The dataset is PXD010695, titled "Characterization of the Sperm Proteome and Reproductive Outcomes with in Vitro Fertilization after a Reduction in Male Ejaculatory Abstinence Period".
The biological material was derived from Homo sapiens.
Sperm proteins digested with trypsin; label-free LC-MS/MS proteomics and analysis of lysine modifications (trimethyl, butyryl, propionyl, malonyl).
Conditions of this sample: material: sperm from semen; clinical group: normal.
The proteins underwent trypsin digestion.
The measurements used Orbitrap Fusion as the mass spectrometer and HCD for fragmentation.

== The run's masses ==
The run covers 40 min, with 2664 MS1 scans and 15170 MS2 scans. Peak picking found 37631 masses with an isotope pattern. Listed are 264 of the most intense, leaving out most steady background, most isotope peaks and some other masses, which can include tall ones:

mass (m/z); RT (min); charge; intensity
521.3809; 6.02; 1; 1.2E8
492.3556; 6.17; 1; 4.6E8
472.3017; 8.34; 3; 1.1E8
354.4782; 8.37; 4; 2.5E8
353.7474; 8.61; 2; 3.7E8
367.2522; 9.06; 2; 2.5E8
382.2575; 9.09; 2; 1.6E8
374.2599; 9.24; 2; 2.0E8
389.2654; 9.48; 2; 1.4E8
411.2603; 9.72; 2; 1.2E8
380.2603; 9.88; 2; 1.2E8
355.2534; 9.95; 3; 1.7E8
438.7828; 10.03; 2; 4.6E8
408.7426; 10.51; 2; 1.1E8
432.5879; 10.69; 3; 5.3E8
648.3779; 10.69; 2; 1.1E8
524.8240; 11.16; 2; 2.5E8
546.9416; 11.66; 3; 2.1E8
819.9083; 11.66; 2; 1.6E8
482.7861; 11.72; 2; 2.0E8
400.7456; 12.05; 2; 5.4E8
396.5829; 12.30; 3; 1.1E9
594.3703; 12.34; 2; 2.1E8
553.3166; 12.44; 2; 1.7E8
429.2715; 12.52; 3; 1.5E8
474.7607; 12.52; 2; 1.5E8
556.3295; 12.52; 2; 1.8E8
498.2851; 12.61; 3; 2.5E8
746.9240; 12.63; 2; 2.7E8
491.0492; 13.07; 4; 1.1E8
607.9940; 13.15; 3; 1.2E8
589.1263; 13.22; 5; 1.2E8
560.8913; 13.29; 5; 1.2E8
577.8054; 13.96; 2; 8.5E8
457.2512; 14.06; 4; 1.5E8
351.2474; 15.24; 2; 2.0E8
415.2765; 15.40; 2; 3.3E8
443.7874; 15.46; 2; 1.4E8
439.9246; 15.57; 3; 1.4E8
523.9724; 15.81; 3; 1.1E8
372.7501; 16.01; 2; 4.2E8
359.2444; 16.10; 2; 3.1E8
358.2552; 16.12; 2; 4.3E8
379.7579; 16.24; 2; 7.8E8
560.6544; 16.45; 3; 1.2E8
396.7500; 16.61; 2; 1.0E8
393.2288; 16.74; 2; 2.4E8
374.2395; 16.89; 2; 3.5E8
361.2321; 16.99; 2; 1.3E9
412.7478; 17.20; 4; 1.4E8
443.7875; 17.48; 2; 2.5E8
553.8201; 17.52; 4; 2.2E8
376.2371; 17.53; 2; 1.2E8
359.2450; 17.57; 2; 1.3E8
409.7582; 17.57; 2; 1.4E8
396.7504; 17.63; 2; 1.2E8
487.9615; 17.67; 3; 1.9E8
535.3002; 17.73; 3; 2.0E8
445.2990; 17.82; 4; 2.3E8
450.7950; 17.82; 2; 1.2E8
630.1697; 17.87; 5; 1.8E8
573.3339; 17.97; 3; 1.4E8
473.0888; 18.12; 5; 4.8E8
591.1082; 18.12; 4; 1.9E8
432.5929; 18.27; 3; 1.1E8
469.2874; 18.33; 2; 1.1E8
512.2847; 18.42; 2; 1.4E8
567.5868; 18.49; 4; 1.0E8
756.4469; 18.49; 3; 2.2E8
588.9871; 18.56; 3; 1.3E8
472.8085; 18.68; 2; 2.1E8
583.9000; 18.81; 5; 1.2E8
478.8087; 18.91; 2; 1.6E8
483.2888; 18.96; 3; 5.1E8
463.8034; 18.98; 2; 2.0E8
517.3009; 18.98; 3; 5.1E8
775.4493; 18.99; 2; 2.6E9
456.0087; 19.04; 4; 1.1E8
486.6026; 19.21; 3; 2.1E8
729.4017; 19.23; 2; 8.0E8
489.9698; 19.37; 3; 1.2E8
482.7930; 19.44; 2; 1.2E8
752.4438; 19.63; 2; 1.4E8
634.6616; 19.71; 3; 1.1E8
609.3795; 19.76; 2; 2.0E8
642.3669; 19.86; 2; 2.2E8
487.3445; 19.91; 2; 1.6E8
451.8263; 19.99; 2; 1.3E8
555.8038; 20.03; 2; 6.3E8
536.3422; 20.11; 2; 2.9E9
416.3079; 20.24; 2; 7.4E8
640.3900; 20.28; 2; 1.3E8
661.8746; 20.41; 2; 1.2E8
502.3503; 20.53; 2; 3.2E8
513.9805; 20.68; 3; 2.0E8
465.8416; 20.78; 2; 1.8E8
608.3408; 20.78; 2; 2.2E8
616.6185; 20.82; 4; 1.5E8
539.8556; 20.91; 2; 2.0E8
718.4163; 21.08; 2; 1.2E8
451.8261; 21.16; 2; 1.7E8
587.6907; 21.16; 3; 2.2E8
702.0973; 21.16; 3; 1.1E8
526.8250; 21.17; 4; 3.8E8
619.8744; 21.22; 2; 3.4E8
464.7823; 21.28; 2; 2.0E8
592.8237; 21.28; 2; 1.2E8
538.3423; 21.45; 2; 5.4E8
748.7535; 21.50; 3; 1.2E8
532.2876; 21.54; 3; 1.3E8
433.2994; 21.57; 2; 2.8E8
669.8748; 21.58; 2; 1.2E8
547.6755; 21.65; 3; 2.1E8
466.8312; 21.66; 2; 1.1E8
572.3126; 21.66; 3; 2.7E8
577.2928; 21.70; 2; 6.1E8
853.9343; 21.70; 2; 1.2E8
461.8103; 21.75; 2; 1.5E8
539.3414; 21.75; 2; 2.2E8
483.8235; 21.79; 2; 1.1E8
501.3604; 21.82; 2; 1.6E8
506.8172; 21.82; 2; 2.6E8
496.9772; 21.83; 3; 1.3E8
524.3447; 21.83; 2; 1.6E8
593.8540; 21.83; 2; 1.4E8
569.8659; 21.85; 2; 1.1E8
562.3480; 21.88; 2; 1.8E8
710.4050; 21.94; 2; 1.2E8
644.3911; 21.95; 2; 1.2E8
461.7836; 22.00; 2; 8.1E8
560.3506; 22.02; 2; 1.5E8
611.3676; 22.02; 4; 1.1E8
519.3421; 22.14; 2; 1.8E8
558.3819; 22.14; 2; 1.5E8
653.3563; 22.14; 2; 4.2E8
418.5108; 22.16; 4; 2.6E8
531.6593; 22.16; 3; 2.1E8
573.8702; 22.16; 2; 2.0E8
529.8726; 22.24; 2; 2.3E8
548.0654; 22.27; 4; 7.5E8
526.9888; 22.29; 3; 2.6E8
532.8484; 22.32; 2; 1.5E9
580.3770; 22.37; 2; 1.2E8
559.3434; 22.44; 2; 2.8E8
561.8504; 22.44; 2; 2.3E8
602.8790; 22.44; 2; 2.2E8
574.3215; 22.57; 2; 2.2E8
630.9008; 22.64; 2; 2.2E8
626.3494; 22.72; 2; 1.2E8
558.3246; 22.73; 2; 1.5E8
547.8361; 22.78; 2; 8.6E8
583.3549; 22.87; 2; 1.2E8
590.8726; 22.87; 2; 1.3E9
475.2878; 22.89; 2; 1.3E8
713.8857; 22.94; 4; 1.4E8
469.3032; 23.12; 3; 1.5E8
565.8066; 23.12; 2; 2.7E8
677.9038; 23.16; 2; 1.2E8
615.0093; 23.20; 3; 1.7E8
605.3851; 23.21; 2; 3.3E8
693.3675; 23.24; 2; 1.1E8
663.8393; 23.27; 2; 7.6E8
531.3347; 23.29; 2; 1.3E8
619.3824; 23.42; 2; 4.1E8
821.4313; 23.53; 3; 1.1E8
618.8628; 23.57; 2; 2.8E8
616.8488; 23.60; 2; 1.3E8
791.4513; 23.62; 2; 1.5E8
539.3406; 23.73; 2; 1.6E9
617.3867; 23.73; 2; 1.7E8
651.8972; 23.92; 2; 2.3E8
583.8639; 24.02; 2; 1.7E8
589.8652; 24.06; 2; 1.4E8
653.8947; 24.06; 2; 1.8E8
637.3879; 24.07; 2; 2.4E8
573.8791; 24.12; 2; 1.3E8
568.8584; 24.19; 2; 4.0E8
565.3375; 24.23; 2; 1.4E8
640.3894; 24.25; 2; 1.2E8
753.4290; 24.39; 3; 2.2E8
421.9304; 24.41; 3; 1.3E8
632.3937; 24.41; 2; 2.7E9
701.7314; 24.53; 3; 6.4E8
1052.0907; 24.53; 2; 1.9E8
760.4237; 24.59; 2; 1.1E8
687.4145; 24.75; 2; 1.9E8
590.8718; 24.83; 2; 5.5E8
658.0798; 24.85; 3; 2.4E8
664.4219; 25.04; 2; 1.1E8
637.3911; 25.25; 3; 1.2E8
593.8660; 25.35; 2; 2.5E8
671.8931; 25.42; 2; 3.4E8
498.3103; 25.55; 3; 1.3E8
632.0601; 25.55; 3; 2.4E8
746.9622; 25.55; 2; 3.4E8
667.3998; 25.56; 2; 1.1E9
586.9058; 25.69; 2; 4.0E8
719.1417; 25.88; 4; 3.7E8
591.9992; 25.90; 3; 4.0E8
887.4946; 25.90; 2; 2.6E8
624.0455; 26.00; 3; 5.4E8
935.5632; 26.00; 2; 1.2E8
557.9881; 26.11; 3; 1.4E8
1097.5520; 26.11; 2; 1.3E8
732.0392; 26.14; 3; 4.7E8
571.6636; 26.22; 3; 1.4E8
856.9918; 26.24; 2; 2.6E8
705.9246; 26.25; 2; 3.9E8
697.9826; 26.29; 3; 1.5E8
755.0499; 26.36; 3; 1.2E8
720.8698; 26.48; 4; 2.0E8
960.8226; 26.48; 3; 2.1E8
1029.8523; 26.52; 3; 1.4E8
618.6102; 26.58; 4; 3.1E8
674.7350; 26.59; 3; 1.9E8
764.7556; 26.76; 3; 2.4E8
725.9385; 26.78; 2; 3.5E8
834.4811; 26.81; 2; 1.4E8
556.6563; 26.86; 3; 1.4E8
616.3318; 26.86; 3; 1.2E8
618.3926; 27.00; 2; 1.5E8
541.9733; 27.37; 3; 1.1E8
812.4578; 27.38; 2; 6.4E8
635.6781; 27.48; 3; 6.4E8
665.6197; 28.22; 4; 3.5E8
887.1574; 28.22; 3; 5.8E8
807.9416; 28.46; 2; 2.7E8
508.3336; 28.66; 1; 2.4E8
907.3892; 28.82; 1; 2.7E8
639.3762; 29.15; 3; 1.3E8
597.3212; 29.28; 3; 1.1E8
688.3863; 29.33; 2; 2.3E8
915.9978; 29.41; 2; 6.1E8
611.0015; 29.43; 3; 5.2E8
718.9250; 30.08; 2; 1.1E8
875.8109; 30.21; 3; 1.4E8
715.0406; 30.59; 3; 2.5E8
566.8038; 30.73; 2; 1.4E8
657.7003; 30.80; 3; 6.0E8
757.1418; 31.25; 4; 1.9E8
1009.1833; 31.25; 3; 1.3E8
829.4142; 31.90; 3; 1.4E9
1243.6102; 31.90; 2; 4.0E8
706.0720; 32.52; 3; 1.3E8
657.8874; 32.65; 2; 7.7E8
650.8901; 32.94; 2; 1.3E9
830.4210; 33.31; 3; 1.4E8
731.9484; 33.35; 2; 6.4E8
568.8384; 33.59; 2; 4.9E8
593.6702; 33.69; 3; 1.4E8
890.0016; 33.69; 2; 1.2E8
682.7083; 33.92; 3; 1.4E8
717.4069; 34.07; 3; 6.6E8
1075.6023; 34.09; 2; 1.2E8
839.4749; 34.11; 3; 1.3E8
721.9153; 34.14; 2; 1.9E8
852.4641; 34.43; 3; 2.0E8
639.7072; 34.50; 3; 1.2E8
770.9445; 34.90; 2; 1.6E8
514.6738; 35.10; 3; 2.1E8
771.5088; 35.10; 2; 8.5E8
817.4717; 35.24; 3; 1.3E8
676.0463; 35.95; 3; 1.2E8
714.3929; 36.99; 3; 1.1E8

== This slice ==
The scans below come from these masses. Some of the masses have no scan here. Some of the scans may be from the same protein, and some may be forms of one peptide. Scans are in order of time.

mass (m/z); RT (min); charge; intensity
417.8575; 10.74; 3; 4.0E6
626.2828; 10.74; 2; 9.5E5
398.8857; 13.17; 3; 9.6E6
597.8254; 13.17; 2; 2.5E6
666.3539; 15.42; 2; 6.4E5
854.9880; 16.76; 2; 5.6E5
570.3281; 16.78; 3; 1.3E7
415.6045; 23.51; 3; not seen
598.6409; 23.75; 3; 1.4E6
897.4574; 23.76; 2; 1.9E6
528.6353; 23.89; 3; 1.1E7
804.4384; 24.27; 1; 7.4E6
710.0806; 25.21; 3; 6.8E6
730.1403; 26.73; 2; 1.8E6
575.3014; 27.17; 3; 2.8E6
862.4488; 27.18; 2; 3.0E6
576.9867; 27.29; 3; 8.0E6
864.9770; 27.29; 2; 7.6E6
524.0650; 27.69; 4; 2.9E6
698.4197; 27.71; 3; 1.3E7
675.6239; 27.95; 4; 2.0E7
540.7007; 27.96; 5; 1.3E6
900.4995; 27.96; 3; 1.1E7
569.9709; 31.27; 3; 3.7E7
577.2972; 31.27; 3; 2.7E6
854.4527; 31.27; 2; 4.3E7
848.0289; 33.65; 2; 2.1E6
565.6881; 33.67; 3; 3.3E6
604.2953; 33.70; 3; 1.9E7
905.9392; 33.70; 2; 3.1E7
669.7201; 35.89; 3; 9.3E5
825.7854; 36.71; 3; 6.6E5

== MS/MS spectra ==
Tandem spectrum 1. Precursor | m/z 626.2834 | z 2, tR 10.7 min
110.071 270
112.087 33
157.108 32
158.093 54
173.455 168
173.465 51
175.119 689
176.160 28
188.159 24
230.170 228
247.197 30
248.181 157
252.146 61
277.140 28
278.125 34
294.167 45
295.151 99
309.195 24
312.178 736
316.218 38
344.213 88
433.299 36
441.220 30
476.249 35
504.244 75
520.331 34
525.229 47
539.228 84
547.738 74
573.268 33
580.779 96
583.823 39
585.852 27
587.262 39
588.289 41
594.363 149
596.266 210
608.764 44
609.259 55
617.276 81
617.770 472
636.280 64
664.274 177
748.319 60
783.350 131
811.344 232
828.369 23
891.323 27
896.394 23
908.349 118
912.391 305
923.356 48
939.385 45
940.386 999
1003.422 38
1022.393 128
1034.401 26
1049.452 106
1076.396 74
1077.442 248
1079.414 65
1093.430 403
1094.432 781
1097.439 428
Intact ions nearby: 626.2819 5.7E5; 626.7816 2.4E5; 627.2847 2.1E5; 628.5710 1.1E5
Candidates, best first:
1) [+229.1629]-NC[+57.0215]C[+57.0215]FEHR (prob. 99%)
Matched peaks:
m/z 110.071: immonium H
m/z 112.087: immonium R-NH3
m/z 157.108: y1-H2O
m/z 158.093: y1-NH3
m/z 175.119: y1
m/z 230.170: cleaved tag
m/z 294.167: y2-H2O
m/z 295.151: y2-NH3
m/z 312.178: y2
m/z 316.218: a1
m/z 344.213: b1
m/z 441.220: y3
m/z 476.249: a2
m/z 504.244: b2
m/z 539.228: b6++
m/z 588.289: y4
m/z 617.276: precursor-H2O++
m/z 617.770: precursor-NH3++
m/z 636.280: a3
m/z 664.274: b3
m/z 748.319: y5
m/z 783.350: a4
m/z 811.344: b4
m/z 891.323: y6-NH3
m/z 908.349: y6
m/z 912.391: a5
m/z 923.356: b5-NH3
m/z 940.386: b5
m/z 1049.452: a6
m/z 1077.442: b6

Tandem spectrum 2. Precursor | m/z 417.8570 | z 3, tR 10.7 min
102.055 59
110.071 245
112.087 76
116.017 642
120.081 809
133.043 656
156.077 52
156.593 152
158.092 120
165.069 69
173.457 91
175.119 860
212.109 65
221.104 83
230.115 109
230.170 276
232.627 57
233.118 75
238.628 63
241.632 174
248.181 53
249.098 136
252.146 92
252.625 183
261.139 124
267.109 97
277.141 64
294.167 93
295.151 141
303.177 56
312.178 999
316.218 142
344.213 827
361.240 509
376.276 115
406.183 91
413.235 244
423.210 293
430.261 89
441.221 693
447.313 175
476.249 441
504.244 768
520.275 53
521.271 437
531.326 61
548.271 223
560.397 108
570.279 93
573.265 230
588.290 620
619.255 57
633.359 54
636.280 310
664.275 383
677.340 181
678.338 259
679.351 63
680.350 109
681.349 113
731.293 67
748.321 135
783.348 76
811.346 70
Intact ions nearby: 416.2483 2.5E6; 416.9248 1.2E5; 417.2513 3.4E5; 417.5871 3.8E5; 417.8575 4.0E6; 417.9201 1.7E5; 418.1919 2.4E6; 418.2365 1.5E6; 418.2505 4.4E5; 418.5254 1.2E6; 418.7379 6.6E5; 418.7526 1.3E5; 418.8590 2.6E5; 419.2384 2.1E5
Same neutral mass as scan 1, at another charge and at about the same time. Shared peaks include that scan's b2, b3, b4, y1, y2, y3, y4 and y5.
Candidates, best first:
1) [+229.1629]-NC[+57.0215]C[+57.0215]FEHR (prob. 99%)
Matched peaks:
m/z 102.055: immonium E
m/z 110.071: immonium H
m/z 112.087: immonium R-NH3
m/z 120.081: immonium F
m/z 133.043: immonium C(cam)
m/z 156.593: y2++
m/z 158.092: y1-NH3
m/z 175.119: y1
m/z 212.109: y3-H2O++
m/z 230.170: cleaved tag
m/z 249.098: internal-EH-H2O
m/z 267.109: internal-EH
m/z 294.167: y2-H2O
m/z 295.151: y2-NH3
m/z 312.178: y2
m/z 316.218: a1
m/z 344.213: b1
m/z 423.210: y3-H2O
m/z 441.221: y3
m/z 476.249: a2
m/z 504.244: b2
m/z 570.279: y4-H2O
m/z 588.290: y4
m/z 636.280: a3
m/z 664.275: b3
m/z 731.293: y5-NH3
m/z 748.321: y5
m/z 783.348: a4
m/z 811.346: b4

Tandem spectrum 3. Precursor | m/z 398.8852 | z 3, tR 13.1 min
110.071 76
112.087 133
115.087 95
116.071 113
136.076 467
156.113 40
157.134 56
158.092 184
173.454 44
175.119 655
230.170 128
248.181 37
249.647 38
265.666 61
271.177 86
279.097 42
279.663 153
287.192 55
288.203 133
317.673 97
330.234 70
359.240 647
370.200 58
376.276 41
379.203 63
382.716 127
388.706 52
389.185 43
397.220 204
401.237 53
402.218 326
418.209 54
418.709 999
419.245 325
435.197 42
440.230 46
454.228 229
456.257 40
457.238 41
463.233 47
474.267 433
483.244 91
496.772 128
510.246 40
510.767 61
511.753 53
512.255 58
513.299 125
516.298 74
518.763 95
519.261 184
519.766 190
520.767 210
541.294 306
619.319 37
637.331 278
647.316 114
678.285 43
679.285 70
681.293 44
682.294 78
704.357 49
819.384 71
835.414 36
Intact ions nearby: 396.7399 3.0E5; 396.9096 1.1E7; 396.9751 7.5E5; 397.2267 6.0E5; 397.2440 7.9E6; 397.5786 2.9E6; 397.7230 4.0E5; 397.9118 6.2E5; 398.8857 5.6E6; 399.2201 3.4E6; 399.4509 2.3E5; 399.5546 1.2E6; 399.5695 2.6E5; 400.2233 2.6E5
Candidates, best first:
1) [+229.1629]-GDRYDALR (prob. 99%)
Matched peaks:
m/z 112.087: immonium R-NH3
m/z 136.076: immonium Y
m/z 158.092: y1-NH3
m/z 175.119: y1
m/z 230.170: cleaved tag
m/z 271.177: y2-NH3
m/z 279.097: internal-YD
m/z 279.663: b3++
m/z 287.192: b1
m/z 288.203: y2
m/z 359.240: y3
m/z 388.706: y6-NH3++
m/z 397.220: y6++
m/z 402.218: b2
m/z 418.709: b5++
m/z 435.197: internal-DRY
m/z 454.228: b6++
m/z 456.257: y4-H2O
m/z 457.238: y4-NH3
m/z 474.267: y4
m/z 510.767: b7++
m/z 541.294: b3-NH3
m/z 619.319: y5-H2O
m/z 637.331: y5
m/z 704.357: b4-NH3
m/z 819.384: b5-NH3

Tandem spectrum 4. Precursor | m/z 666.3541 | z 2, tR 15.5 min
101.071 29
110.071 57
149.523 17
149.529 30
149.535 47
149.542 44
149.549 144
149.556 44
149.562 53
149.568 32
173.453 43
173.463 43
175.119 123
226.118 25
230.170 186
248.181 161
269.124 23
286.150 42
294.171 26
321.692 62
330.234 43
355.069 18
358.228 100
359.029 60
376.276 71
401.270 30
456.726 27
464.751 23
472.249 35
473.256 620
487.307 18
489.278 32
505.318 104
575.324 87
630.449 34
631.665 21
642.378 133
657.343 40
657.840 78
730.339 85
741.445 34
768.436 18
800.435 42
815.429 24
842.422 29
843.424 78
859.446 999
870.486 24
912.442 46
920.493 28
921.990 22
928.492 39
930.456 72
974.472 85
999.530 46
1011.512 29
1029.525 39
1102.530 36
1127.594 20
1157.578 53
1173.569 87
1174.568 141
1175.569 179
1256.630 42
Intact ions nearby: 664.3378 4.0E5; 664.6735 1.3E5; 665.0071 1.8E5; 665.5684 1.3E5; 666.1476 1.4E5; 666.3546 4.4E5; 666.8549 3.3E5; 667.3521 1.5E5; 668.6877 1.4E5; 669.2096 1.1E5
Candidates, best first:
1) [+229.1629]-QDPC[+57.0215]ISVQR (prob. 99%)
Matched peaks:
m/z 101.071: immonium Q
m/z 175.119: y1
m/z 230.170: cleaved tag
m/z 286.150: y2-NH3
m/z 330.234: a1
m/z 358.228: b1
m/z 472.249: y4-NH3
m/z 473.256: b2
m/z 489.278: y4
m/z 657.343: precursor-H2O++
m/z 657.840: precursor-NH3++
m/z 730.339: b4
m/z 815.429: a5
m/z 842.422: y7-NH3
m/z 843.424: b5
m/z 859.446: y7
m/z 912.442: b6-H2O
m/z 930.456: b6
m/z 974.472: y8
m/z 1011.512: b7-H2O
m/z 1029.525: b7
m/z 1157.578: b8

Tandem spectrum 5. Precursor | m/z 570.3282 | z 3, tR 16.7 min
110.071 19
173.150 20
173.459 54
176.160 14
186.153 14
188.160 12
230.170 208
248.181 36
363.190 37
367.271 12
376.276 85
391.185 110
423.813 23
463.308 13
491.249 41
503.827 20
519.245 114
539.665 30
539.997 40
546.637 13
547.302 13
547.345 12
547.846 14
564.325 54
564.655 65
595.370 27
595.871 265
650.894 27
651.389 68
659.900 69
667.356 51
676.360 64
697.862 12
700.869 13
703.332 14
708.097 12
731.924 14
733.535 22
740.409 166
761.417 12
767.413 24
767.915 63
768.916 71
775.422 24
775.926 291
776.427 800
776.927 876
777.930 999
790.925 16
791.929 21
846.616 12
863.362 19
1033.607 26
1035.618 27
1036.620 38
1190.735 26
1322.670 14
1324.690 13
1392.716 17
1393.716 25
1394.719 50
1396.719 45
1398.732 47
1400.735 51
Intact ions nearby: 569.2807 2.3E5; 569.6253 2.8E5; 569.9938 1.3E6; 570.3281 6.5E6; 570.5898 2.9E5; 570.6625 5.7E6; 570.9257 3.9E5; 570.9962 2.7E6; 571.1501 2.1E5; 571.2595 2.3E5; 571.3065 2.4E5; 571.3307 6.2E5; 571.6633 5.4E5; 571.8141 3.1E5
Candidates, best first:
1) [+229.1629]-C[+57.0215]Q[+0.9840]PSC[+57.0215]LK[+229.1629]K[+229.1629] (prob. 99%)
Matched peaks:
m/z 230.170: cleaved tag
m/z 367.271: y2++
m/z 376.276: y1
m/z 423.813: y3++
m/z 491.249: a2
m/z 503.827: y4++
m/z 519.245: b2
m/z 547.345: y5++
m/z 547.846: y5++ iso1
m/z 564.325: precursor-H2O+++
m/z 564.655: precursor-NH3+++
m/z 595.871: y6++
m/z 651.389: y7-H2O++
m/z 667.356: b7++
m/z 703.332: b4
m/z 733.535: y2
m/z 846.616: y3
m/z 863.362: b5
m/z 1190.735: y6

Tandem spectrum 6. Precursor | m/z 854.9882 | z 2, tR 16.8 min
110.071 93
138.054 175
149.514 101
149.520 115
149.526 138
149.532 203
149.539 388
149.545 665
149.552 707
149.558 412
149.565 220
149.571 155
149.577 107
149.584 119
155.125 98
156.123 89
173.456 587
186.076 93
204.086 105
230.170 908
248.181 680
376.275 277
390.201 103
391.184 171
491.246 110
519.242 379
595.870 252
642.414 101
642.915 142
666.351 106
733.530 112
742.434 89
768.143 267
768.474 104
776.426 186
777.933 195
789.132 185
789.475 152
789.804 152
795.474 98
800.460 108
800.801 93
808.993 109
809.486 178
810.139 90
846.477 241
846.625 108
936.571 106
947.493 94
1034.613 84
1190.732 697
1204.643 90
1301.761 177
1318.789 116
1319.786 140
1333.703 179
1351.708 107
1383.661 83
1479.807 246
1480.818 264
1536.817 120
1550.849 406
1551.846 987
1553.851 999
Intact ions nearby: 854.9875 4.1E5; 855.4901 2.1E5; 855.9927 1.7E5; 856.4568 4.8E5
The same neutral mass as scan 5, in a different charge state and at about the same time. Recurring here: scan 5's b2, y1, y2, y3, y6 and y6++.
Candidates, best first:
1) [+229.1629]-C[+57.0215]Q[+0.9840]PSC[+57.0215]LK[+229.1629]K[+229.1629] (prob. 99%)
Matched peaks:
m/z 230.170: cleaved tag
m/z 376.275: y1
m/z 390.201: b1
m/z 491.246: a2
m/z 519.242: b2
m/z 595.870: y6++
m/z 733.530: y2
m/z 846.477: precursor-NH3++
m/z 846.625: y3
m/z 1190.732: y6
m/z 1301.761: y7-H2O
m/z 1319.786: y7
m/z 1333.703: b7

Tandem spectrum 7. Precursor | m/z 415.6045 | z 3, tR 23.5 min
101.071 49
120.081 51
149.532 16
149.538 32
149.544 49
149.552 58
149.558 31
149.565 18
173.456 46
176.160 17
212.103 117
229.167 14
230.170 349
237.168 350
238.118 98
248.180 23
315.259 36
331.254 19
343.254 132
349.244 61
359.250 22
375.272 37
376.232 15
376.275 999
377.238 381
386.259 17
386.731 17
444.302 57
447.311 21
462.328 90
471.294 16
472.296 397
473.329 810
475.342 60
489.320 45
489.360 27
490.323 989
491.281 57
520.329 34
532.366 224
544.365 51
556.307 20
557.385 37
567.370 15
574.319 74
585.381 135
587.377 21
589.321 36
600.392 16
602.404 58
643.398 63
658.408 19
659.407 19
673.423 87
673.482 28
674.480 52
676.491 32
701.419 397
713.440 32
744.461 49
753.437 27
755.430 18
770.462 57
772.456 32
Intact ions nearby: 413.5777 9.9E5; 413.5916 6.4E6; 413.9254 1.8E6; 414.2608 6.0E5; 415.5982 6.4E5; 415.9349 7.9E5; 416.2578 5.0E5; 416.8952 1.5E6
Candidates, best first:
1) [+229.1629]-LELQGVK[+229.1629] (prob. 99%)
Matched peaks:
m/z 101.071: immonium Q
m/z 230.170: cleaved tag
m/z 315.259: a1
m/z 343.254: b1
m/z 359.250: y1-NH3
m/z 376.275: y1
m/z 444.302: a2
m/z 472.296: b2
m/z 475.342: y2
m/z 532.366: y3
m/z 557.385: a3
m/z 567.370: b3-H2O
m/z 585.381: b3
m/z 643.398: y4-NH3
m/z 713.440: b4
m/z 753.437: b5-NH3
m/z 770.462: b5
Looks chimeric with: [+229.1629]-FLPNAPK[+229.1629] [z=3] - y2 473.329, b2 490.323, y3 544.365, b3 587.377, y4 658.408, b4 701.419, b5 772.456

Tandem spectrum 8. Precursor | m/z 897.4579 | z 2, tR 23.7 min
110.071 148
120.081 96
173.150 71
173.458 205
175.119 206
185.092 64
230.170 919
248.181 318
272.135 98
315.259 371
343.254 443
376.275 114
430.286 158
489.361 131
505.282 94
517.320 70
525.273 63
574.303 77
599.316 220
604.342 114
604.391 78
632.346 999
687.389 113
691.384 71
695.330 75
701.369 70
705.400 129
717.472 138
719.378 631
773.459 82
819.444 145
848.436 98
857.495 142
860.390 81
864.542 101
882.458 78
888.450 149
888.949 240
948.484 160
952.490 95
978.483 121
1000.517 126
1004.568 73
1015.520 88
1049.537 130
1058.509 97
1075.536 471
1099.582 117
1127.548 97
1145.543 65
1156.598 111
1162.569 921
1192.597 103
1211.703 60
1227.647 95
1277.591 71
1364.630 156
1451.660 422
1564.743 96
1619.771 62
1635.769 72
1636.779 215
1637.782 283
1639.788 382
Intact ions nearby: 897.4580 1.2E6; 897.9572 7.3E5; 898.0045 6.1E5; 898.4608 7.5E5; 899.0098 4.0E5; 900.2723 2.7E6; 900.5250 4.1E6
Candidates, best first:
1) [+229.1629]-ISSDSPPSVQFMNR (prob. 99%)
Matched peaks:
m/z 120.081: immonium F
m/z 175.119: y1
m/z 185.092: internal-SP
m/z 230.170: cleaved tag
m/z 272.135: y2-NH3
m/z 315.259: a1
m/z 343.254: b1
m/z 430.286: b2
m/z 517.320: b3
m/z 632.346: b4
m/z 691.384: a5
m/z 695.330: y5
m/z 701.369: b5-H2O
m/z 719.378: b5
m/z 888.450: precursor-H2O++
m/z 888.949: precursor-NH3++
m/z 978.483: y8
m/z 1000.517: b8
m/z 1058.509: y9-NH3
m/z 1075.536: y9
m/z 1099.582: b9
m/z 1145.543: y10-NH3
m/z 1162.569: y10
m/z 1227.647: b10
m/z 1277.591: y11
m/z 1364.630: y12
m/z 1451.660: y13

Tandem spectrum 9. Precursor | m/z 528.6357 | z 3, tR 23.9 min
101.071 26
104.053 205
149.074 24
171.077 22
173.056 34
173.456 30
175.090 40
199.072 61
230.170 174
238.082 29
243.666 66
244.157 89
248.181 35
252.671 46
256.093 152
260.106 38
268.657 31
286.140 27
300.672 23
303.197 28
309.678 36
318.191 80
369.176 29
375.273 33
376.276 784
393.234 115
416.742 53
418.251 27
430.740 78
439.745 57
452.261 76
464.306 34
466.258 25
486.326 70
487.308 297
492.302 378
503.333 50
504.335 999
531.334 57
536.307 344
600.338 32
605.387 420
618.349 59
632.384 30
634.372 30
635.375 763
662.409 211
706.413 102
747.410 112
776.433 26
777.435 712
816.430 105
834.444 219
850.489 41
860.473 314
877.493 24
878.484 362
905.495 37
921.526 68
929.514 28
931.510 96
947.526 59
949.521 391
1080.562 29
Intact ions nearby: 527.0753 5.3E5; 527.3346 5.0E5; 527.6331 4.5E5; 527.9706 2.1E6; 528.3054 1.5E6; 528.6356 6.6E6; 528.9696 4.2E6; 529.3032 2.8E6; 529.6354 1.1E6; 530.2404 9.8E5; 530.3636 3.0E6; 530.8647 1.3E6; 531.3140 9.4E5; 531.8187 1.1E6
Candidates, best first:
1) [+229.1629]-YVLGDTAMQK[+229.1629] (prob. 99%)
Matched peaks:
m/z 101.071: immonium Q
m/z 104.053: immonium M
m/z 173.056: internal-GD
m/z 230.170: cleaved tag
m/z 244.157: y2-NH3++
m/z 252.671: y2++
m/z 260.106: internal-MQ
m/z 286.140: internal-LGD
m/z 309.678: y3-NH3++
m/z 318.191: y3++
m/z 376.276: y1
m/z 393.234: b1
m/z 464.306: a2
m/z 486.326: y2-H2O
m/z 487.308: y2-NH3
m/z 492.302: b2
m/z 504.335: y2
m/z 605.387: b3
m/z 618.349: y3-NH3
m/z 635.375: y3
m/z 662.409: b4
m/z 706.413: y4
m/z 777.435: b5
m/z 850.489: a6
m/z 860.473: b6-H2O
m/z 878.484: b6
m/z 921.526: a7
m/z 931.510: b7-H2O
m/z 949.521: b7
m/z 1080.562: b8
Looks chimeric with: [+229.1629]-STLTDSLVC[+57.0215]K[+229.1629] [z=3] - b2 418.251, b3 531.334, y2 536.307, b4 632.384, b5 747.410, b6 834.444, b7 947.526

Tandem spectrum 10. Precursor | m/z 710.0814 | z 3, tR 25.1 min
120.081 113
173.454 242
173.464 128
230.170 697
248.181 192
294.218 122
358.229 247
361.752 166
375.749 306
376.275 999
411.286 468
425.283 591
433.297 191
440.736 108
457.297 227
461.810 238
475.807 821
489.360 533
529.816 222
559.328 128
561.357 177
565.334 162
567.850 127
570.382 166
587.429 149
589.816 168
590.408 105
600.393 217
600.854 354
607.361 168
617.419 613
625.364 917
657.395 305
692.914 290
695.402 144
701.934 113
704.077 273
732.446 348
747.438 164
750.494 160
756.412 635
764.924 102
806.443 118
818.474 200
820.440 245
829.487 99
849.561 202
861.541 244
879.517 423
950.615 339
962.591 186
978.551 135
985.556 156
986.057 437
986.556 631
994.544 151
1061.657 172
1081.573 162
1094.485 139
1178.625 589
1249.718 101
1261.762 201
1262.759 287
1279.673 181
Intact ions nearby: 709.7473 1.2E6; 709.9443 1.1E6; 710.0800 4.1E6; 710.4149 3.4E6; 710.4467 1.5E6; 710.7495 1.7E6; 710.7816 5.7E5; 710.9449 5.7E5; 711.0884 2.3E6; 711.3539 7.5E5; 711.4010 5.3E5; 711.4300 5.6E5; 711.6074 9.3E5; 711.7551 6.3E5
Candidates, best first:
1) [+229.1629]-K[+229.1629]YVTPSDFDQLK[+229.1629] (prob. 99%)
Matched peaks:
m/z 120.081: immonium F
m/z 230.170: cleaved tag
m/z 294.218: b1++
m/z 375.749: b2++
m/z 376.275: y1
m/z 425.283: b3++
m/z 475.807: b4++
m/z 489.360: y2
m/z 567.850: b6++
m/z 587.429: b1
m/z 589.816: y8++
m/z 600.393: y3-NH3
m/z 617.419: y3
m/z 625.364: b7++
m/z 704.077: precursor-H2O+++
m/z 732.446: y4
m/z 750.494: b2
m/z 756.412: b9++
m/z 820.440: b10++
m/z 849.561: b3
m/z 879.517: y5
m/z 950.615: b4
m/z 994.544: y6
m/z 1081.573: y7
m/z 1178.625: y8
m/z 1249.718: b7
m/z 1279.673: y9
Looks chimeric with: [+229.1629]-QVIC[+57.0215]VTLK[+229.1629] [z=2] - b2 457.297, b3 570.382, y3 590.408, y6 962.591, y7 1061.657

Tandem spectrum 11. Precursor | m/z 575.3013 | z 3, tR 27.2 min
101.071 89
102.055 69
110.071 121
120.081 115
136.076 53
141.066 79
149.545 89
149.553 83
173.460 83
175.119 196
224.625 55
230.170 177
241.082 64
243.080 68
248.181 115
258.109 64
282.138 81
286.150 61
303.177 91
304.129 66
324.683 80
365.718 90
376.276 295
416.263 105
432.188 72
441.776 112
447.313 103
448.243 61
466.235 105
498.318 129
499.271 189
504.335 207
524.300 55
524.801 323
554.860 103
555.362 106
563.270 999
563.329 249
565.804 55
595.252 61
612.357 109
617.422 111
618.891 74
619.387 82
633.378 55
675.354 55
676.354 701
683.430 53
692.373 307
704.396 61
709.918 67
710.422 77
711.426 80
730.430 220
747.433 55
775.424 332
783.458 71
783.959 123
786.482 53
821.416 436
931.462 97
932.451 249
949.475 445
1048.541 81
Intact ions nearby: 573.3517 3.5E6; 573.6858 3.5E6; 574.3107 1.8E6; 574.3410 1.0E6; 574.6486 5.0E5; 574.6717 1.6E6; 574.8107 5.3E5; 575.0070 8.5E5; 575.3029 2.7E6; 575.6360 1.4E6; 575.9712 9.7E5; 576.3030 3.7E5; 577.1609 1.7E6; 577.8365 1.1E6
Candidates, best first:
1) [+229.1629]-AM[+15.9949]DLVQEEFLQR (prob. 99%)
Matched peaks:
m/z 101.071: immonium Q
m/z 102.055: immonium E
m/z 120.081: immonium F
m/z 175.119: y1
m/z 230.170: cleaved tag
m/z 258.109: internal-QE
m/z 286.150: y2-NH3
m/z 303.177: y2
m/z 416.263: y3
m/z 448.243: b2
m/z 466.235: y7-H2O++
m/z 499.271: b3-CH4SO
m/z 563.270: b3
m/z 563.329: y4
m/z 612.357: b4-CH4SO
m/z 676.354: b4
m/z 692.373: y5
m/z 711.426: b5-CH4SO
m/z 775.424: b5
m/z 821.416: y6
m/z 931.462: y7-H2O
m/z 932.451: y7-NH3
m/z 949.475: y7
m/z 1048.541: y8

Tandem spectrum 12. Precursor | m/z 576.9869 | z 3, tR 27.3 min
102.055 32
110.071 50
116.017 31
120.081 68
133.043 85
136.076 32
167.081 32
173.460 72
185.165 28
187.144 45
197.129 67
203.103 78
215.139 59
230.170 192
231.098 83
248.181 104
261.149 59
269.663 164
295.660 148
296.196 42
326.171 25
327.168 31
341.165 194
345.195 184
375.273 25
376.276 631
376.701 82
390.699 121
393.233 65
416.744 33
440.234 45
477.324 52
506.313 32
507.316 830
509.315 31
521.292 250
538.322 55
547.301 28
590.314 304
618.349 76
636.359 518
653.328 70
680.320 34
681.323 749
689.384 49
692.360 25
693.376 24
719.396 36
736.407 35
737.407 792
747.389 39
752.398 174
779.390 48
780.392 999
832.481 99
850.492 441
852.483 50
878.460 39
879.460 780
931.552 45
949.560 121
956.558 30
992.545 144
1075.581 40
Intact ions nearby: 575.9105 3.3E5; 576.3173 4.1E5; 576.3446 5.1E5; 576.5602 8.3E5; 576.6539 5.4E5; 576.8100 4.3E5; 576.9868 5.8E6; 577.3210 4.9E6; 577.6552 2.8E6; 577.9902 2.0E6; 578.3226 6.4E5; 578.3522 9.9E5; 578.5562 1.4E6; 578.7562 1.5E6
Candidates, best first:
1) [+229.1629]-YQC[+57.0215]VVLTEMK[+229.1629] (prob. 99%)
Matched peaks:
m/z 102.055: immonium E
m/z 133.043: immonium C(cam)
m/z 136.076: immonium Y
m/z 187.144: internal-LT-CO
m/z 197.129: internal-LT-H2O
m/z 203.103: internal-TE-CO
m/z 215.139: internal-LT
m/z 230.170: cleaved tag
m/z 231.098: internal-TE
m/z 376.276: y1
m/z 393.233: b1
m/z 416.744: y5-H2O++
m/z 507.316: y2
m/z 521.292: b2
m/z 618.349: y3-H2O
m/z 636.359: y3
m/z 653.328: a3
m/z 681.323: b3
m/z 719.396: y4-H2O
m/z 737.407: y4
m/z 752.398: a4
m/z 780.392: b4
m/z 832.481: y5-H2O
m/z 850.492: y5
m/z 879.460: b5
m/z 931.552: y6-H2O
m/z 949.560: y6
m/z 992.545: b6
m/z 1075.581: b7-H2O

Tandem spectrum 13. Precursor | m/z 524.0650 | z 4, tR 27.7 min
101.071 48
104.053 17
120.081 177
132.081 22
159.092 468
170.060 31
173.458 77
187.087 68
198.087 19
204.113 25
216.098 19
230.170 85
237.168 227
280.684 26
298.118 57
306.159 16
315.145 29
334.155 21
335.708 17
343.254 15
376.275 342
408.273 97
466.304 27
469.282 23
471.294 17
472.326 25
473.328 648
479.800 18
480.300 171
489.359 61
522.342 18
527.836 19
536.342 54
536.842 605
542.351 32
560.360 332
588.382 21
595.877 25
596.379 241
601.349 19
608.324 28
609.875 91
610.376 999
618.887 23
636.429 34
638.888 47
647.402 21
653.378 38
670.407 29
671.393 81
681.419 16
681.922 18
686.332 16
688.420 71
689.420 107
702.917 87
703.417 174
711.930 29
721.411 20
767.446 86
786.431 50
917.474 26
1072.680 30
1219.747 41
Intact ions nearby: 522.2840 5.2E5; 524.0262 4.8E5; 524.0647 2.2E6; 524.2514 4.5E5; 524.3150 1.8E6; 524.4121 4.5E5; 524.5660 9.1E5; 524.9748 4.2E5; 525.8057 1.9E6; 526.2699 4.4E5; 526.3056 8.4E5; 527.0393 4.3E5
Candidates, best first:
1) [+229.1629]-LK[+229.1629]DGSLFWQSPK[+229.1629] (prob. 99%)
Matched peaks:
m/z 101.071: immonium Q
m/z 120.081: immonium F
m/z 159.092: immonium W
m/z 198.087: internal-QS-H2O
m/z 216.098: internal-QS
m/z 230.170: cleaved tag
m/z 237.168: y2++
m/z 280.684: y3++
m/z 306.159: internal-FW-CO
m/z 315.145: internal-WQ
m/z 334.155: internal-FW
m/z 335.708: y4-H2O++
m/z 343.254: b1
m/z 376.275: y1
m/z 408.273: b3++
m/z 471.294: b5-H2O++
m/z 473.328: y2
m/z 480.300: b5++
m/z 527.836: b6-H2O++
m/z 536.842: b6++
m/z 542.351: y3-H2O
m/z 560.360: y3
m/z 610.376: b7++
m/z 670.407: y4-H2O
m/z 671.393: y4-NH3
m/z 688.420: y4
m/z 703.417: b8++
m/z 767.446: b9++
m/z 1072.680: b6
m/z 1219.747: b7

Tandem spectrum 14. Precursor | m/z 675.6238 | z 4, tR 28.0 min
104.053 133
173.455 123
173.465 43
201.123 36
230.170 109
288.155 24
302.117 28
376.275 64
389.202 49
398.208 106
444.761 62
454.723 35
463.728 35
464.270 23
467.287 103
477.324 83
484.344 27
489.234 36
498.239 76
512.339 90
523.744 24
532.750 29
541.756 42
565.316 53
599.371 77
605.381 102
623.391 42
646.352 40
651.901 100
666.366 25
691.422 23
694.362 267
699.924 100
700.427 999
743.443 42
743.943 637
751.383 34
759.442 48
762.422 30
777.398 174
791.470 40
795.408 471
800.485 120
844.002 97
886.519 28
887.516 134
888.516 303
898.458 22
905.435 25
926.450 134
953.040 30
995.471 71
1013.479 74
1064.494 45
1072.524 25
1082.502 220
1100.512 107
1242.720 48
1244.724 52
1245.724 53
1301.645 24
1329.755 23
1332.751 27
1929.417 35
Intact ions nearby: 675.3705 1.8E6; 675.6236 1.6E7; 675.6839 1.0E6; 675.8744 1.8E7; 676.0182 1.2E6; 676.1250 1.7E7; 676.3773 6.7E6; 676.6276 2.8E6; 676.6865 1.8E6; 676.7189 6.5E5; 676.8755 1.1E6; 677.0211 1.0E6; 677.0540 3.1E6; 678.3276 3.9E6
Candidates, best first:
1) [+229.1629]-SFTETMSSLSPGK[+229.1629]PWQTK[+229.1629] (prob. 99%)
Matched peaks:
m/z 104.053: immonium M
m/z 201.123: internal-SL
m/z 230.170: cleaved tag
m/z 288.155: internal-SSL
m/z 376.275: y1
m/z 444.761: y5++
m/z 464.270: b2
m/z 467.287: y8+++
m/z 477.324: y2
m/z 512.339: internal-PGK[+229.1629]
m/z 565.316: b3
m/z 599.371: internal-SPGK[+229.1629]
m/z 605.381: y3
m/z 623.391: y6++
m/z 651.901: y7++
m/z 666.366: a4
m/z 691.422: y8-H2O++
m/z 694.362: b4
m/z 700.427: y8++
m/z 743.943: y9++
m/z 777.398: b5-H2O
m/z 795.408: b5
m/z 800.485: y10++
m/z 844.002: y11++
m/z 887.516: y12++
m/z 888.516: y5
m/z 898.458: a6
m/z 926.450: b6
m/z 953.040: y13++
m/z 995.471: b7-H2O
m/z 1013.479: b7
m/z 1072.524: a8
m/z 1082.502: b8-H2O
m/z 1100.512: b8

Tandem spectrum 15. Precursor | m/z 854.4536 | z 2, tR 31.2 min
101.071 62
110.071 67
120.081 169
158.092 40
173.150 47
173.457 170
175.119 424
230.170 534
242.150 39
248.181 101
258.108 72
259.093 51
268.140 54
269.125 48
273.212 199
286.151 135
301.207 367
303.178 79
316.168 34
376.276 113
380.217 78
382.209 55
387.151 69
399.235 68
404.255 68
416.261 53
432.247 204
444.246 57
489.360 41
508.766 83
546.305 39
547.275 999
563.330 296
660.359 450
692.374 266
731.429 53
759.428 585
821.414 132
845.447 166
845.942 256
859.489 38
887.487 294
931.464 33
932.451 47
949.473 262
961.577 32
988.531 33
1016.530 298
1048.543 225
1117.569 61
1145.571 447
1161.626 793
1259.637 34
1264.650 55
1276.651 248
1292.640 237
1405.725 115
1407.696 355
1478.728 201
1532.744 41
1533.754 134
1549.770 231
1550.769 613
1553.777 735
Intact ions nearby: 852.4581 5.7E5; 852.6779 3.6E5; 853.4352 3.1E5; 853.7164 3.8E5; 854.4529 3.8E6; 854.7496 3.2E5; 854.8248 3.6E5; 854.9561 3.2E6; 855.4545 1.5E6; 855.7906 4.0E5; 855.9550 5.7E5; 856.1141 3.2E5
Compared with scan 11, this peptide measures about 15.99 Da lighter. The peaks in common include scan 11's y1, y2, y3, y4, y5, y6, y7 and y8. Moved by the same mass: scan 11's b2 to 432.247, b3 to 547.275, b4 to 660.359, b5 to 759.428.
Candidates, best first:
1) [+229.1629]-AMDLVQEEFLQR (prob. 99%)
Matched peaks:
m/z 101.071: immonium Q
m/z 120.081: immonium F
m/z 158.092: y1-NH3
m/z 175.119: y1
m/z 230.170: cleaved tag
m/z 242.150: internal-LQ
m/z 258.108: internal-QE
m/z 259.093: internal-EE
m/z 273.212: a1
m/z 286.151: y2-NH3
m/z 301.207: b1
m/z 303.178: y2
m/z 387.151: internal-QEE
m/z 399.235: y3-NH3
m/z 404.255: a2
m/z 416.261: y3
m/z 432.247: b2
m/z 546.305: y4-NH3
m/z 547.275: b3
m/z 563.330: y4
m/z 660.359: b4
m/z 692.374: y5
m/z 731.429: a5
m/z 759.428: b5
m/z 821.414: y6
m/z 845.447: precursor-H2O++
m/z 845.942: precursor-NH3++
m/z 859.489: a6
m/z 887.487: b6
m/z 931.464: y7-H2O
m/z 932.451: y7-NH3
m/z 949.473: y7
m/z 988.531: a7
m/z 1016.530: b7
m/z 1048.543: y8
m/z 1117.569: a8
m/z 1145.571: b8
m/z 1161.626: y9
m/z 1259.637: y10-NH3
m/z 1264.650: a9
m/z 1276.651: y10
m/z 1292.640: b9
m/z 1405.725: b10
m/z 1407.696: y11

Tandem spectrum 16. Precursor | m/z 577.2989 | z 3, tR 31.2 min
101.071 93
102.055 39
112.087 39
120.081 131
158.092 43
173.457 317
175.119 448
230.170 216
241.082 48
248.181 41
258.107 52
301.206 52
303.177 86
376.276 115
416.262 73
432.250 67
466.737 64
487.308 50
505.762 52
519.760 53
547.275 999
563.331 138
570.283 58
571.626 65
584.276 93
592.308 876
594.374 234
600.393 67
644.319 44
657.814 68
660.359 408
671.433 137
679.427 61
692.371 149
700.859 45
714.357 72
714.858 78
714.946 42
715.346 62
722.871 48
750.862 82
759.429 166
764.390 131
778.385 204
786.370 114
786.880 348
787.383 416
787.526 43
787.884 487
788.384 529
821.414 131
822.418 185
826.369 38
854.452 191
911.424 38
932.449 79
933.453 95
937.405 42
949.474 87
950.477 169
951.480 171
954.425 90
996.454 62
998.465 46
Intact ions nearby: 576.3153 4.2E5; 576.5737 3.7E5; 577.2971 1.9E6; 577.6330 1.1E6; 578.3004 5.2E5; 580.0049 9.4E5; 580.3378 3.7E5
Relative to scan 15, the neutral mass is about 21.98 Da heavier. The peaks in common include that scan's b3, b4, b5, y1, y2, y3, y4 and y5.
Candidates, best first:
1) [+229.1629]-AMDLVQEEFLQR + a sodium ion in place of a proton (+21.982 Da) (site open) (prob. 90%)
Matched peaks:
m/z 101.071: immonium Q
m/z 102.055: immonium E
m/z 112.087: immonium R-NH3
m/z 120.081: immonium F
m/z 158.092: y1-NH3
m/z 175.119: y1
m/z 230.170: cleaved tag
m/z 301.206: b1
m/z 303.177: y2
m/z 416.262: y3
m/z 432.250: b2
m/z 547.275: b3
m/z 563.331: y4
m/z 571.626: precursor-NH3+++
m/z 592.308: y9++
m/z 660.359: b4
m/z 692.371: y5
m/z 715.346: y11++
m/z 759.429: b5
m/z 826.369: y6-NH3
m/z 954.425: y7-NH3

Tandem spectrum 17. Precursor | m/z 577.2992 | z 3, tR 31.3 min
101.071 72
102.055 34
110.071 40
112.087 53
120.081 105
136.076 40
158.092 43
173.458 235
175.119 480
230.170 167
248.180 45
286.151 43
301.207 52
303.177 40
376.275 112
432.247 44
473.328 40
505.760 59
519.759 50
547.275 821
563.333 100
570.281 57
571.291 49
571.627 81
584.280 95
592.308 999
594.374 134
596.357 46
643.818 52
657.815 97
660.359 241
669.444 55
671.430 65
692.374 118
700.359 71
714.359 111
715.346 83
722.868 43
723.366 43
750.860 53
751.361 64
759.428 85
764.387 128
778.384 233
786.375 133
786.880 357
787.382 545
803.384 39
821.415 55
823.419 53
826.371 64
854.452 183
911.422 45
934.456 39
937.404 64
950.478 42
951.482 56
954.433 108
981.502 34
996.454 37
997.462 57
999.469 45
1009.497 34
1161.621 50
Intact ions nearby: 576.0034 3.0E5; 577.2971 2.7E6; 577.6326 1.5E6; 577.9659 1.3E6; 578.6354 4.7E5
Same precursor as scan 16 and at about the same time. Recurring here: scan 16's b4, b5, y1, y2, y4, y5, y9++ and y11++.
Candidates, best first:
1) [+229.1629]-AMDLVQEEFLQR and a sodium ion in place of a proton (+21.982 Da), position not fixed by the fragments (prob. 90%)
Matched peaks:
m/z 101.071: immonium Q
m/z 102.055: immonium E
m/z 112.087: immonium R-NH3
m/z 120.081: immonium F
m/z 158.092: y1-NH3
m/z 175.119: y1
m/z 230.170: cleaved tag
m/z 286.151: y2-NH3
m/z 301.207: b1
m/z 303.177: y2
m/z 432.247: b2
m/z 547.275: b3
m/z 563.333: y4
m/z 571.291: precursor-H2O+++
m/z 571.627: precursor-NH3+++
m/z 592.308: y9++
m/z 660.359: b4
m/z 692.374: y5
m/z 715.346: y11++
m/z 759.428: b5
m/z 826.371: y6-NH3
m/z 954.433: y7-NH3

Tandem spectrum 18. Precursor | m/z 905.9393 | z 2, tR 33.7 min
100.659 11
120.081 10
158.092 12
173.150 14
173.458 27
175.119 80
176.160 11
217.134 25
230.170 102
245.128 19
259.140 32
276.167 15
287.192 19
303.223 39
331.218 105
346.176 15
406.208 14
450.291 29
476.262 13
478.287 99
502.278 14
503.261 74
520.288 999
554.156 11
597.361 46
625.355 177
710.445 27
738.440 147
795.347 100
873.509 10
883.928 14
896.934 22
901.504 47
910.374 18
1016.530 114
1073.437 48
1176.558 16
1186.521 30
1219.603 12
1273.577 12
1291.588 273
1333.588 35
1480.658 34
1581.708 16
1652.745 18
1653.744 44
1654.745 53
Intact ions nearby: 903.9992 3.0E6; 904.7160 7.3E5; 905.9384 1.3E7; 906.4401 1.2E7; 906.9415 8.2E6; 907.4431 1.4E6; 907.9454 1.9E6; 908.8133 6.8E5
Candidates, best first:
1) [+229.1629]-TFFIYDC[+57.0215]DPFTR (prob. 99%)
Matched peaks:
m/z 120.081: immonium F
m/z 158.092: y1-NH3
m/z 175.119: y1
m/z 217.134: internal-PF-CO
m/z 230.170: cleaved tag
m/z 245.128: internal-PF
m/z 259.140: y2-NH3
m/z 276.167: y2
m/z 303.223: a1
m/z 331.218: b1
m/z 346.176: internal-PFT
m/z 406.208: y3-NH3
m/z 450.291: a2
m/z 478.287: b2
m/z 502.278: y4-H2O
m/z 503.261: y4-NH3
m/z 520.288: y4
m/z 554.156: internal-YDC[+57.0215]D
m/z 597.361: a3
m/z 625.355: b3
m/z 710.445: a4
m/z 738.440: b4
m/z 795.347: y6
m/z 873.509: a5
m/z 896.934: precursor-H2O++
m/z 901.504: b5
m/z 910.374: y7
m/z 1016.530: b6
m/z 1073.437: y8
m/z 1176.558: b7
m/z 1186.521: y9
m/z 1273.577: b8-H2O
m/z 1291.588: b8
m/z 1333.588: y10
m/z 1480.658: y11

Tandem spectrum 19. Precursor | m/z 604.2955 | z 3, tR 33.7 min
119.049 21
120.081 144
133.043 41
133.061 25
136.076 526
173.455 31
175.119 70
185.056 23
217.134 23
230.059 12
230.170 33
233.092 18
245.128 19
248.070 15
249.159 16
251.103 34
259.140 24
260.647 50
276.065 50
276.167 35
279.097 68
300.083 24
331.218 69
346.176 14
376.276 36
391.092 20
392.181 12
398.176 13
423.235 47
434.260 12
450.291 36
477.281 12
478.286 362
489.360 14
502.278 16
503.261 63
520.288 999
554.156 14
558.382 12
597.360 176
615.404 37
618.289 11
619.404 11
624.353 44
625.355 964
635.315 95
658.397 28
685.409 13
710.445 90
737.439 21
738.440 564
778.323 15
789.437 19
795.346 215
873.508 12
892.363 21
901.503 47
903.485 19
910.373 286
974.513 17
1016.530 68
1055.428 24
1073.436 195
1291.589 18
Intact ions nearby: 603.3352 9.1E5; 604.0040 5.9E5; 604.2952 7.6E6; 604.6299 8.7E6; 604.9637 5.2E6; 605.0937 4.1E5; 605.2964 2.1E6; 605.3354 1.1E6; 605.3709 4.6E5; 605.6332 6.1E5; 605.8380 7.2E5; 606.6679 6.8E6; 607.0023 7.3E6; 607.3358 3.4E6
The same neutral mass as scan 18, at another charge and at about the same time. Shared peaks include scan 18's b6, b8, y1, y2, y4, y6, y7 and y8.
Candidates, best first:
1) [+229.1629]-TFFIYDC[+57.0215]DPFTR (prob. 99%)
Matched peaks:
m/z 120.081: immonium F
m/z 133.043: immonium C(cam)
m/z 136.076: immonium Y
m/z 175.119: y1
m/z 217.134: internal-PF-CO
m/z 230.170: cleaved tag
m/z 245.128: internal-PF
m/z 248.070: internal-DC[+57.0215]-CO
m/z 251.103: internal-YD-CO
m/z 259.140: y2-NH3
m/z 260.647: y4++
m/z 276.065: internal-DC[+57.0215]
m/z 276.167: y2
m/z 279.097: internal-YD
m/z 331.218: b1
m/z 346.176: internal-PFT
m/z 391.092: internal-DC[+57.0215]D
m/z 392.181: internal-IYD
m/z 398.176: y6++
m/z 423.235: y3
m/z 450.291: a2
m/z 478.286: b2
m/z 502.278: y4-H2O
m/z 503.261: y4-NH3
m/z 520.288: y4
m/z 554.156: internal-YDC[+57.0215]D
m/z 597.360: a3
m/z 618.289: y5-NH3
m/z 625.355: b3
m/z 635.315: y5
m/z 710.445: a4
m/z 738.440: b4
m/z 778.323: y6-NH3
m/z 795.346: y6
m/z 873.508: a5
m/z 892.363: y7-H2O
m/z 901.503: b5
m/z 910.373: y7
m/z 1016.530: b6
m/z 1055.428: y8-H2O
m/z 1073.436: y8
m/z 1291.589: b8

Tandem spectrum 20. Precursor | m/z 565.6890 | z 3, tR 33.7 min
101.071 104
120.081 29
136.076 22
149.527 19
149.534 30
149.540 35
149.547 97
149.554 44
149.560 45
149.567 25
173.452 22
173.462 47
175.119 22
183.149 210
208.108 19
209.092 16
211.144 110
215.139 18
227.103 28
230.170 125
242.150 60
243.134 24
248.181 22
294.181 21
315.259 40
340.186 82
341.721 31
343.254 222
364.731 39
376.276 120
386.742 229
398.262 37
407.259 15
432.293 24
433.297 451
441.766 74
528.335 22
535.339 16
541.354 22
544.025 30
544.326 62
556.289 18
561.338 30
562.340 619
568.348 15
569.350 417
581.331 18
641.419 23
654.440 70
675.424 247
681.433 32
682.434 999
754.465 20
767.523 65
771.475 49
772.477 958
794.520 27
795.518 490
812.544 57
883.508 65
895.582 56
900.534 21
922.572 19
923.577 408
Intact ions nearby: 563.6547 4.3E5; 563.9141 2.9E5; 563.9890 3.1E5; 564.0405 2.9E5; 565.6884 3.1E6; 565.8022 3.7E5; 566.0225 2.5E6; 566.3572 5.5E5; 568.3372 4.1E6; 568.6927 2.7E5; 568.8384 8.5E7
Candidates, best first:
1) [+229.1629]-LPELLQPLEGK[+229.1629] (prob. 99%)
Matched peaks:
m/z 101.071: immonium Q
m/z 183.149: internal-PL-CO
m/z 209.092: internal-PE-H2O
m/z 211.144: internal-PL
m/z 215.139: internal-EL-CO
m/z 227.103: internal-PE
m/z 230.170: cleaved tag
m/z 242.150: internal-LQ
m/z 243.134: internal-EL
m/z 315.259: a1
m/z 340.186: internal-PEL
m/z 343.254: b1
m/z 376.276: y1
m/z 386.742: y5++
m/z 433.297: y2
m/z 441.766: y6-H2O++
m/z 541.354: a3
m/z 544.326: y3-H2O
m/z 562.340: y3
m/z 569.350: b3
m/z 581.331: internal-PELLQ
m/z 654.440: a4
m/z 675.424: y4
m/z 682.434: b4
m/z 754.465: y5-H2O
m/z 767.523: a5
m/z 772.477: y5
m/z 795.518: b5
m/z 883.508: y6-NH3
m/z 895.582: a6
m/z 900.534: y6
m/z 923.577: b6

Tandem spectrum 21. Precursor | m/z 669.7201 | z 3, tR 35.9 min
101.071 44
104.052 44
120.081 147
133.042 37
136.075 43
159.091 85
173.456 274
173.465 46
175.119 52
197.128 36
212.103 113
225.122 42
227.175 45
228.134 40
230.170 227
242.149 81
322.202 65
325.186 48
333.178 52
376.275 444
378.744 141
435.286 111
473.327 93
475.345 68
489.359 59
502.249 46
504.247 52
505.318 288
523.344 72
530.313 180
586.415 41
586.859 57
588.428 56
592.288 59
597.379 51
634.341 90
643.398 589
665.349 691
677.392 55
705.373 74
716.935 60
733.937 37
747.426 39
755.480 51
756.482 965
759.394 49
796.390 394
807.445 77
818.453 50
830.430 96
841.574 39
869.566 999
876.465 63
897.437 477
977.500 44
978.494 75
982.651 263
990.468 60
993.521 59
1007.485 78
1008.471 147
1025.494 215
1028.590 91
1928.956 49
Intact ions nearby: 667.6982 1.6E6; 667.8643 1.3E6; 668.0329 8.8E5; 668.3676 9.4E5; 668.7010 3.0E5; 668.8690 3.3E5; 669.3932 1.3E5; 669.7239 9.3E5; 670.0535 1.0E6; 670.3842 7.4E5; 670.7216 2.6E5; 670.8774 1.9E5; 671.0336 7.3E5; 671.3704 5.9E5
Candidates, best first:
1) [+229.1629]-NSVLLLIQTMC[+57.0215]EK[+229.1629] (prob. 99%)
Matched peaks:
m/z 101.071: immonium Q
m/z 104.052: immonium M
m/z 133.042: immonium C(cam)
m/z 227.175: internal-LL
m/z 230.170: cleaved tag
m/z 242.149: internal-IQ
m/z 333.178: y3++
m/z 376.275: y1
m/z 504.247: y6-H2O++
m/z 505.318: y2
m/z 530.313: b3
m/z 643.398: b4
m/z 665.349: y3
m/z 756.482: b5
m/z 796.390: y4
m/z 841.574: a6
m/z 869.566: b6
m/z 897.437: y5
m/z 982.651: b7
m/z 1007.485: y6-H2O
m/z 1008.471: y6-NH3
m/z 1025.494: y6

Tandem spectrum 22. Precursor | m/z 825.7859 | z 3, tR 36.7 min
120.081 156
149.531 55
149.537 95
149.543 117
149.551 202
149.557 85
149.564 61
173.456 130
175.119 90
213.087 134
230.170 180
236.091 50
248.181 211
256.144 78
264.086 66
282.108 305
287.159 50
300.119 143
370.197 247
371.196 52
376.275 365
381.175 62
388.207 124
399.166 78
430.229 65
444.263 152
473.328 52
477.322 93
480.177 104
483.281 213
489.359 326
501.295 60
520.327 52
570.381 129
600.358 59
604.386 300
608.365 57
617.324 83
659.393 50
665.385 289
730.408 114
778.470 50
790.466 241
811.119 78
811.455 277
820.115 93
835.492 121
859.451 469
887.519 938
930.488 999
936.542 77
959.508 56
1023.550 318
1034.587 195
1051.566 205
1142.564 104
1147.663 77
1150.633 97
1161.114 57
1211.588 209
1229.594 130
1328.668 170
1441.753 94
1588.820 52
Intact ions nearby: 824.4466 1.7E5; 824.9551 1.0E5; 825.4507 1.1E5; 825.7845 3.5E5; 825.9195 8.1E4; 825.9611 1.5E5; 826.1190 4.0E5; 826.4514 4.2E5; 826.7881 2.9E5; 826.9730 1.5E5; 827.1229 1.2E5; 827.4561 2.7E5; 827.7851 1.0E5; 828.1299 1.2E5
Candidates, best first:
1) [+229.1629]-WNSLEAPDSVLFPWDLK[+229.1629] (prob. 99%)
Matched peaks:
m/z 120.081: immonium F
m/z 213.087: internal-PD
m/z 230.170: cleaved tag
m/z 282.108: internal-PDS-H2O
m/z 300.119: internal-PDS
m/z 376.275: y1
m/z 399.166: internal-PWD
m/z 444.263: y5++
m/z 489.359: y2
m/z 604.386: y3
m/z 617.324: b3
m/z 730.408: b4
m/z 790.466: y4
m/z 859.451: b5
m/z 887.519: y5
m/z 930.488: b6
m/z 1034.587: y6
m/z 1142.564: b8
m/z 1147.663: y7
m/z 1211.588: b9-H2O
m/z 1229.594: b9
m/z 1328.668: b10
m/z 1441.753: b11
m/z 1588.820: b12

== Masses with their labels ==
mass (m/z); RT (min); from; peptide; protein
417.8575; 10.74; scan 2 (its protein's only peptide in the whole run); [+229.1629]-NC[+57.0215]C[+57.0215]FEHR; HGH1 (rests on one peptide)
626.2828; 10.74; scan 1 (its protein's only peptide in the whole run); [+229.1629]-NC[+57.0215]C[+57.0215]FEHR; HGH1 (rests on one peptide)
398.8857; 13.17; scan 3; [+229.1629]-GDRYDALR; UBA6
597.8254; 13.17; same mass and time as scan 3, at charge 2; [+229.1629]-GDRYDALR; UBA6
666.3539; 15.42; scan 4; [+229.1629]-QDPC[+57.0215]ISVQR; MROH2B
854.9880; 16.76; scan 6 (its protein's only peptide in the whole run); [+229.1629]-C[+57.0215]Q[+0.9840]PSC[+57.0215]LK[+229.1629]K[+229.1629]; LELP1 (rests on one peptide)
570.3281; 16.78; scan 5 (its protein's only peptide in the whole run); [+229.1629]-C[+57.0215]Q[+0.9840]PSC[+57.0215]LK[+229.1629]K[+229.1629]; LELP1 (rests on one peptide)
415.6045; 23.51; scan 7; [+229.1629]-LELQGVK[+229.1629]; GLOD4
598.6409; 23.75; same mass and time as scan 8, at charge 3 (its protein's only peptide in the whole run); [+229.1629]-ISSDSPPSVQFMNR; CXCL16 (rests on one peptide)
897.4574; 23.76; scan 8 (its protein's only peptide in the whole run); [+229.1629]-ISSDSPPSVQFMNR; CXCL16 (rests on one peptide)
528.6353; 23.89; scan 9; [+229.1629]-YVLGDTAMQK[+229.1629]; UBA6
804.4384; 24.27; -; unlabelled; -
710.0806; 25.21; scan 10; [+229.1629]-K[+229.1629]YVTPSDFDQLK[+229.1629]; EFHC1
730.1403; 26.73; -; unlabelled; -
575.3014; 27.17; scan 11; [+229.1629]-AM[+15.9949]DLVQEEFLQR; MYG1
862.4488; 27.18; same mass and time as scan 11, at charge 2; [+229.1629]-AM[+15.9949]DLVQEEFLQR; MYG1
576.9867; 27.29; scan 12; [+229.1629]-YQC[+57.0215]VVLTEMK[+229.1629]; UBA6
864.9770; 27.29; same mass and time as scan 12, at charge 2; [+229.1629]-YQC[+57.0215]VVLTEMK[+229.1629]; UBA6
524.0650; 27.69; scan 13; [+229.1629]-LK[+229.1629]DGSLFWQSPK[+229.1629]; UBA6
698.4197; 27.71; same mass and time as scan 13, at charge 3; [+229.1629]-LK[+229.1629]DGSLFWQSPK[+229.1629]; UBA6
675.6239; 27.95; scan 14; [+229.1629]-SFTETMSSLSPGK[+229.1629]PWQTK[+229.1629]; MYG1
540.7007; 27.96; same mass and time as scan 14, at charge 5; [+229.1629]-SFTETMSSLSPGK[+229.1629]PWQTK[+229.1629]; MYG1
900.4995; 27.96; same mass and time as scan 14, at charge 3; [+229.1629]-SFTETMSSLSPGK[+229.1629]PWQTK[+229.1629]; MYG1
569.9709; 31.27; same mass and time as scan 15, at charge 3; [+229.1629]-AMDLVQEEFLQR; MYG1
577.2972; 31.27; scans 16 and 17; [+229.1629]-AMDLVQEEFLQR plus a sodium ion in place of a proton (+21.982 Da), site not determined; MYG1
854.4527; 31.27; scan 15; [+229.1629]-AMDLVQEEFLQR; MYG1
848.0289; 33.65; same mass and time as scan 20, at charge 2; [+229.1629]-LPELLQPLEGK[+229.1629]; MROH2B
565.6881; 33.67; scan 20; [+229.1629]-LPELLQPLEGK[+229.1629]; MROH2B
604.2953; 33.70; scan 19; [+229.1629]-TFFIYDC[+57.0215]DPFTR; EFHC1
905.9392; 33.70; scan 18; [+229.1629]-TFFIYDC[+57.0215]DPFTR; EFHC1
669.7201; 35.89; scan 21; [+229.1629]-NSVLLLIQTMC[+57.0215]EK[+229.1629]; MROH2B
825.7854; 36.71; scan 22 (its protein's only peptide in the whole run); [+229.1629]-WNSLEAPDSVLFPWDLK[+229.1629]; IREB2 (rests on one peptide)

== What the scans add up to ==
- Scans 3, 9, 12 and 13: 4 peptides of Ubiquitin-like modifier-activating enzyme 6 (UBA6, A0AVT1). These scans cover residues 49-58, 154-163, 440-447 and 728-739 of its 1052 residues.
- Scans 4, 20 and 21: 3 peptides of Maestro heat-like repeat-containing protein family member 2B (MROH2B, Q7Z745). These scans cover residues 372-384, 553-563 and 1557-1565 of its 1585 residues.
- Scans 10, 18 and 19: 2 peptides of EF-hand domain-containing protein 1 (EFHC1, Q5JVL4). These scans cover residues 222-233 and 341-352 of its 640 residues.
- Scans 11, 14, 15, 16 and 17: 2 peptides of MYG1 exonuclease (MYG1, Q9HB07). These scans cover residues 111-128 and 220-231 of its 376 residues.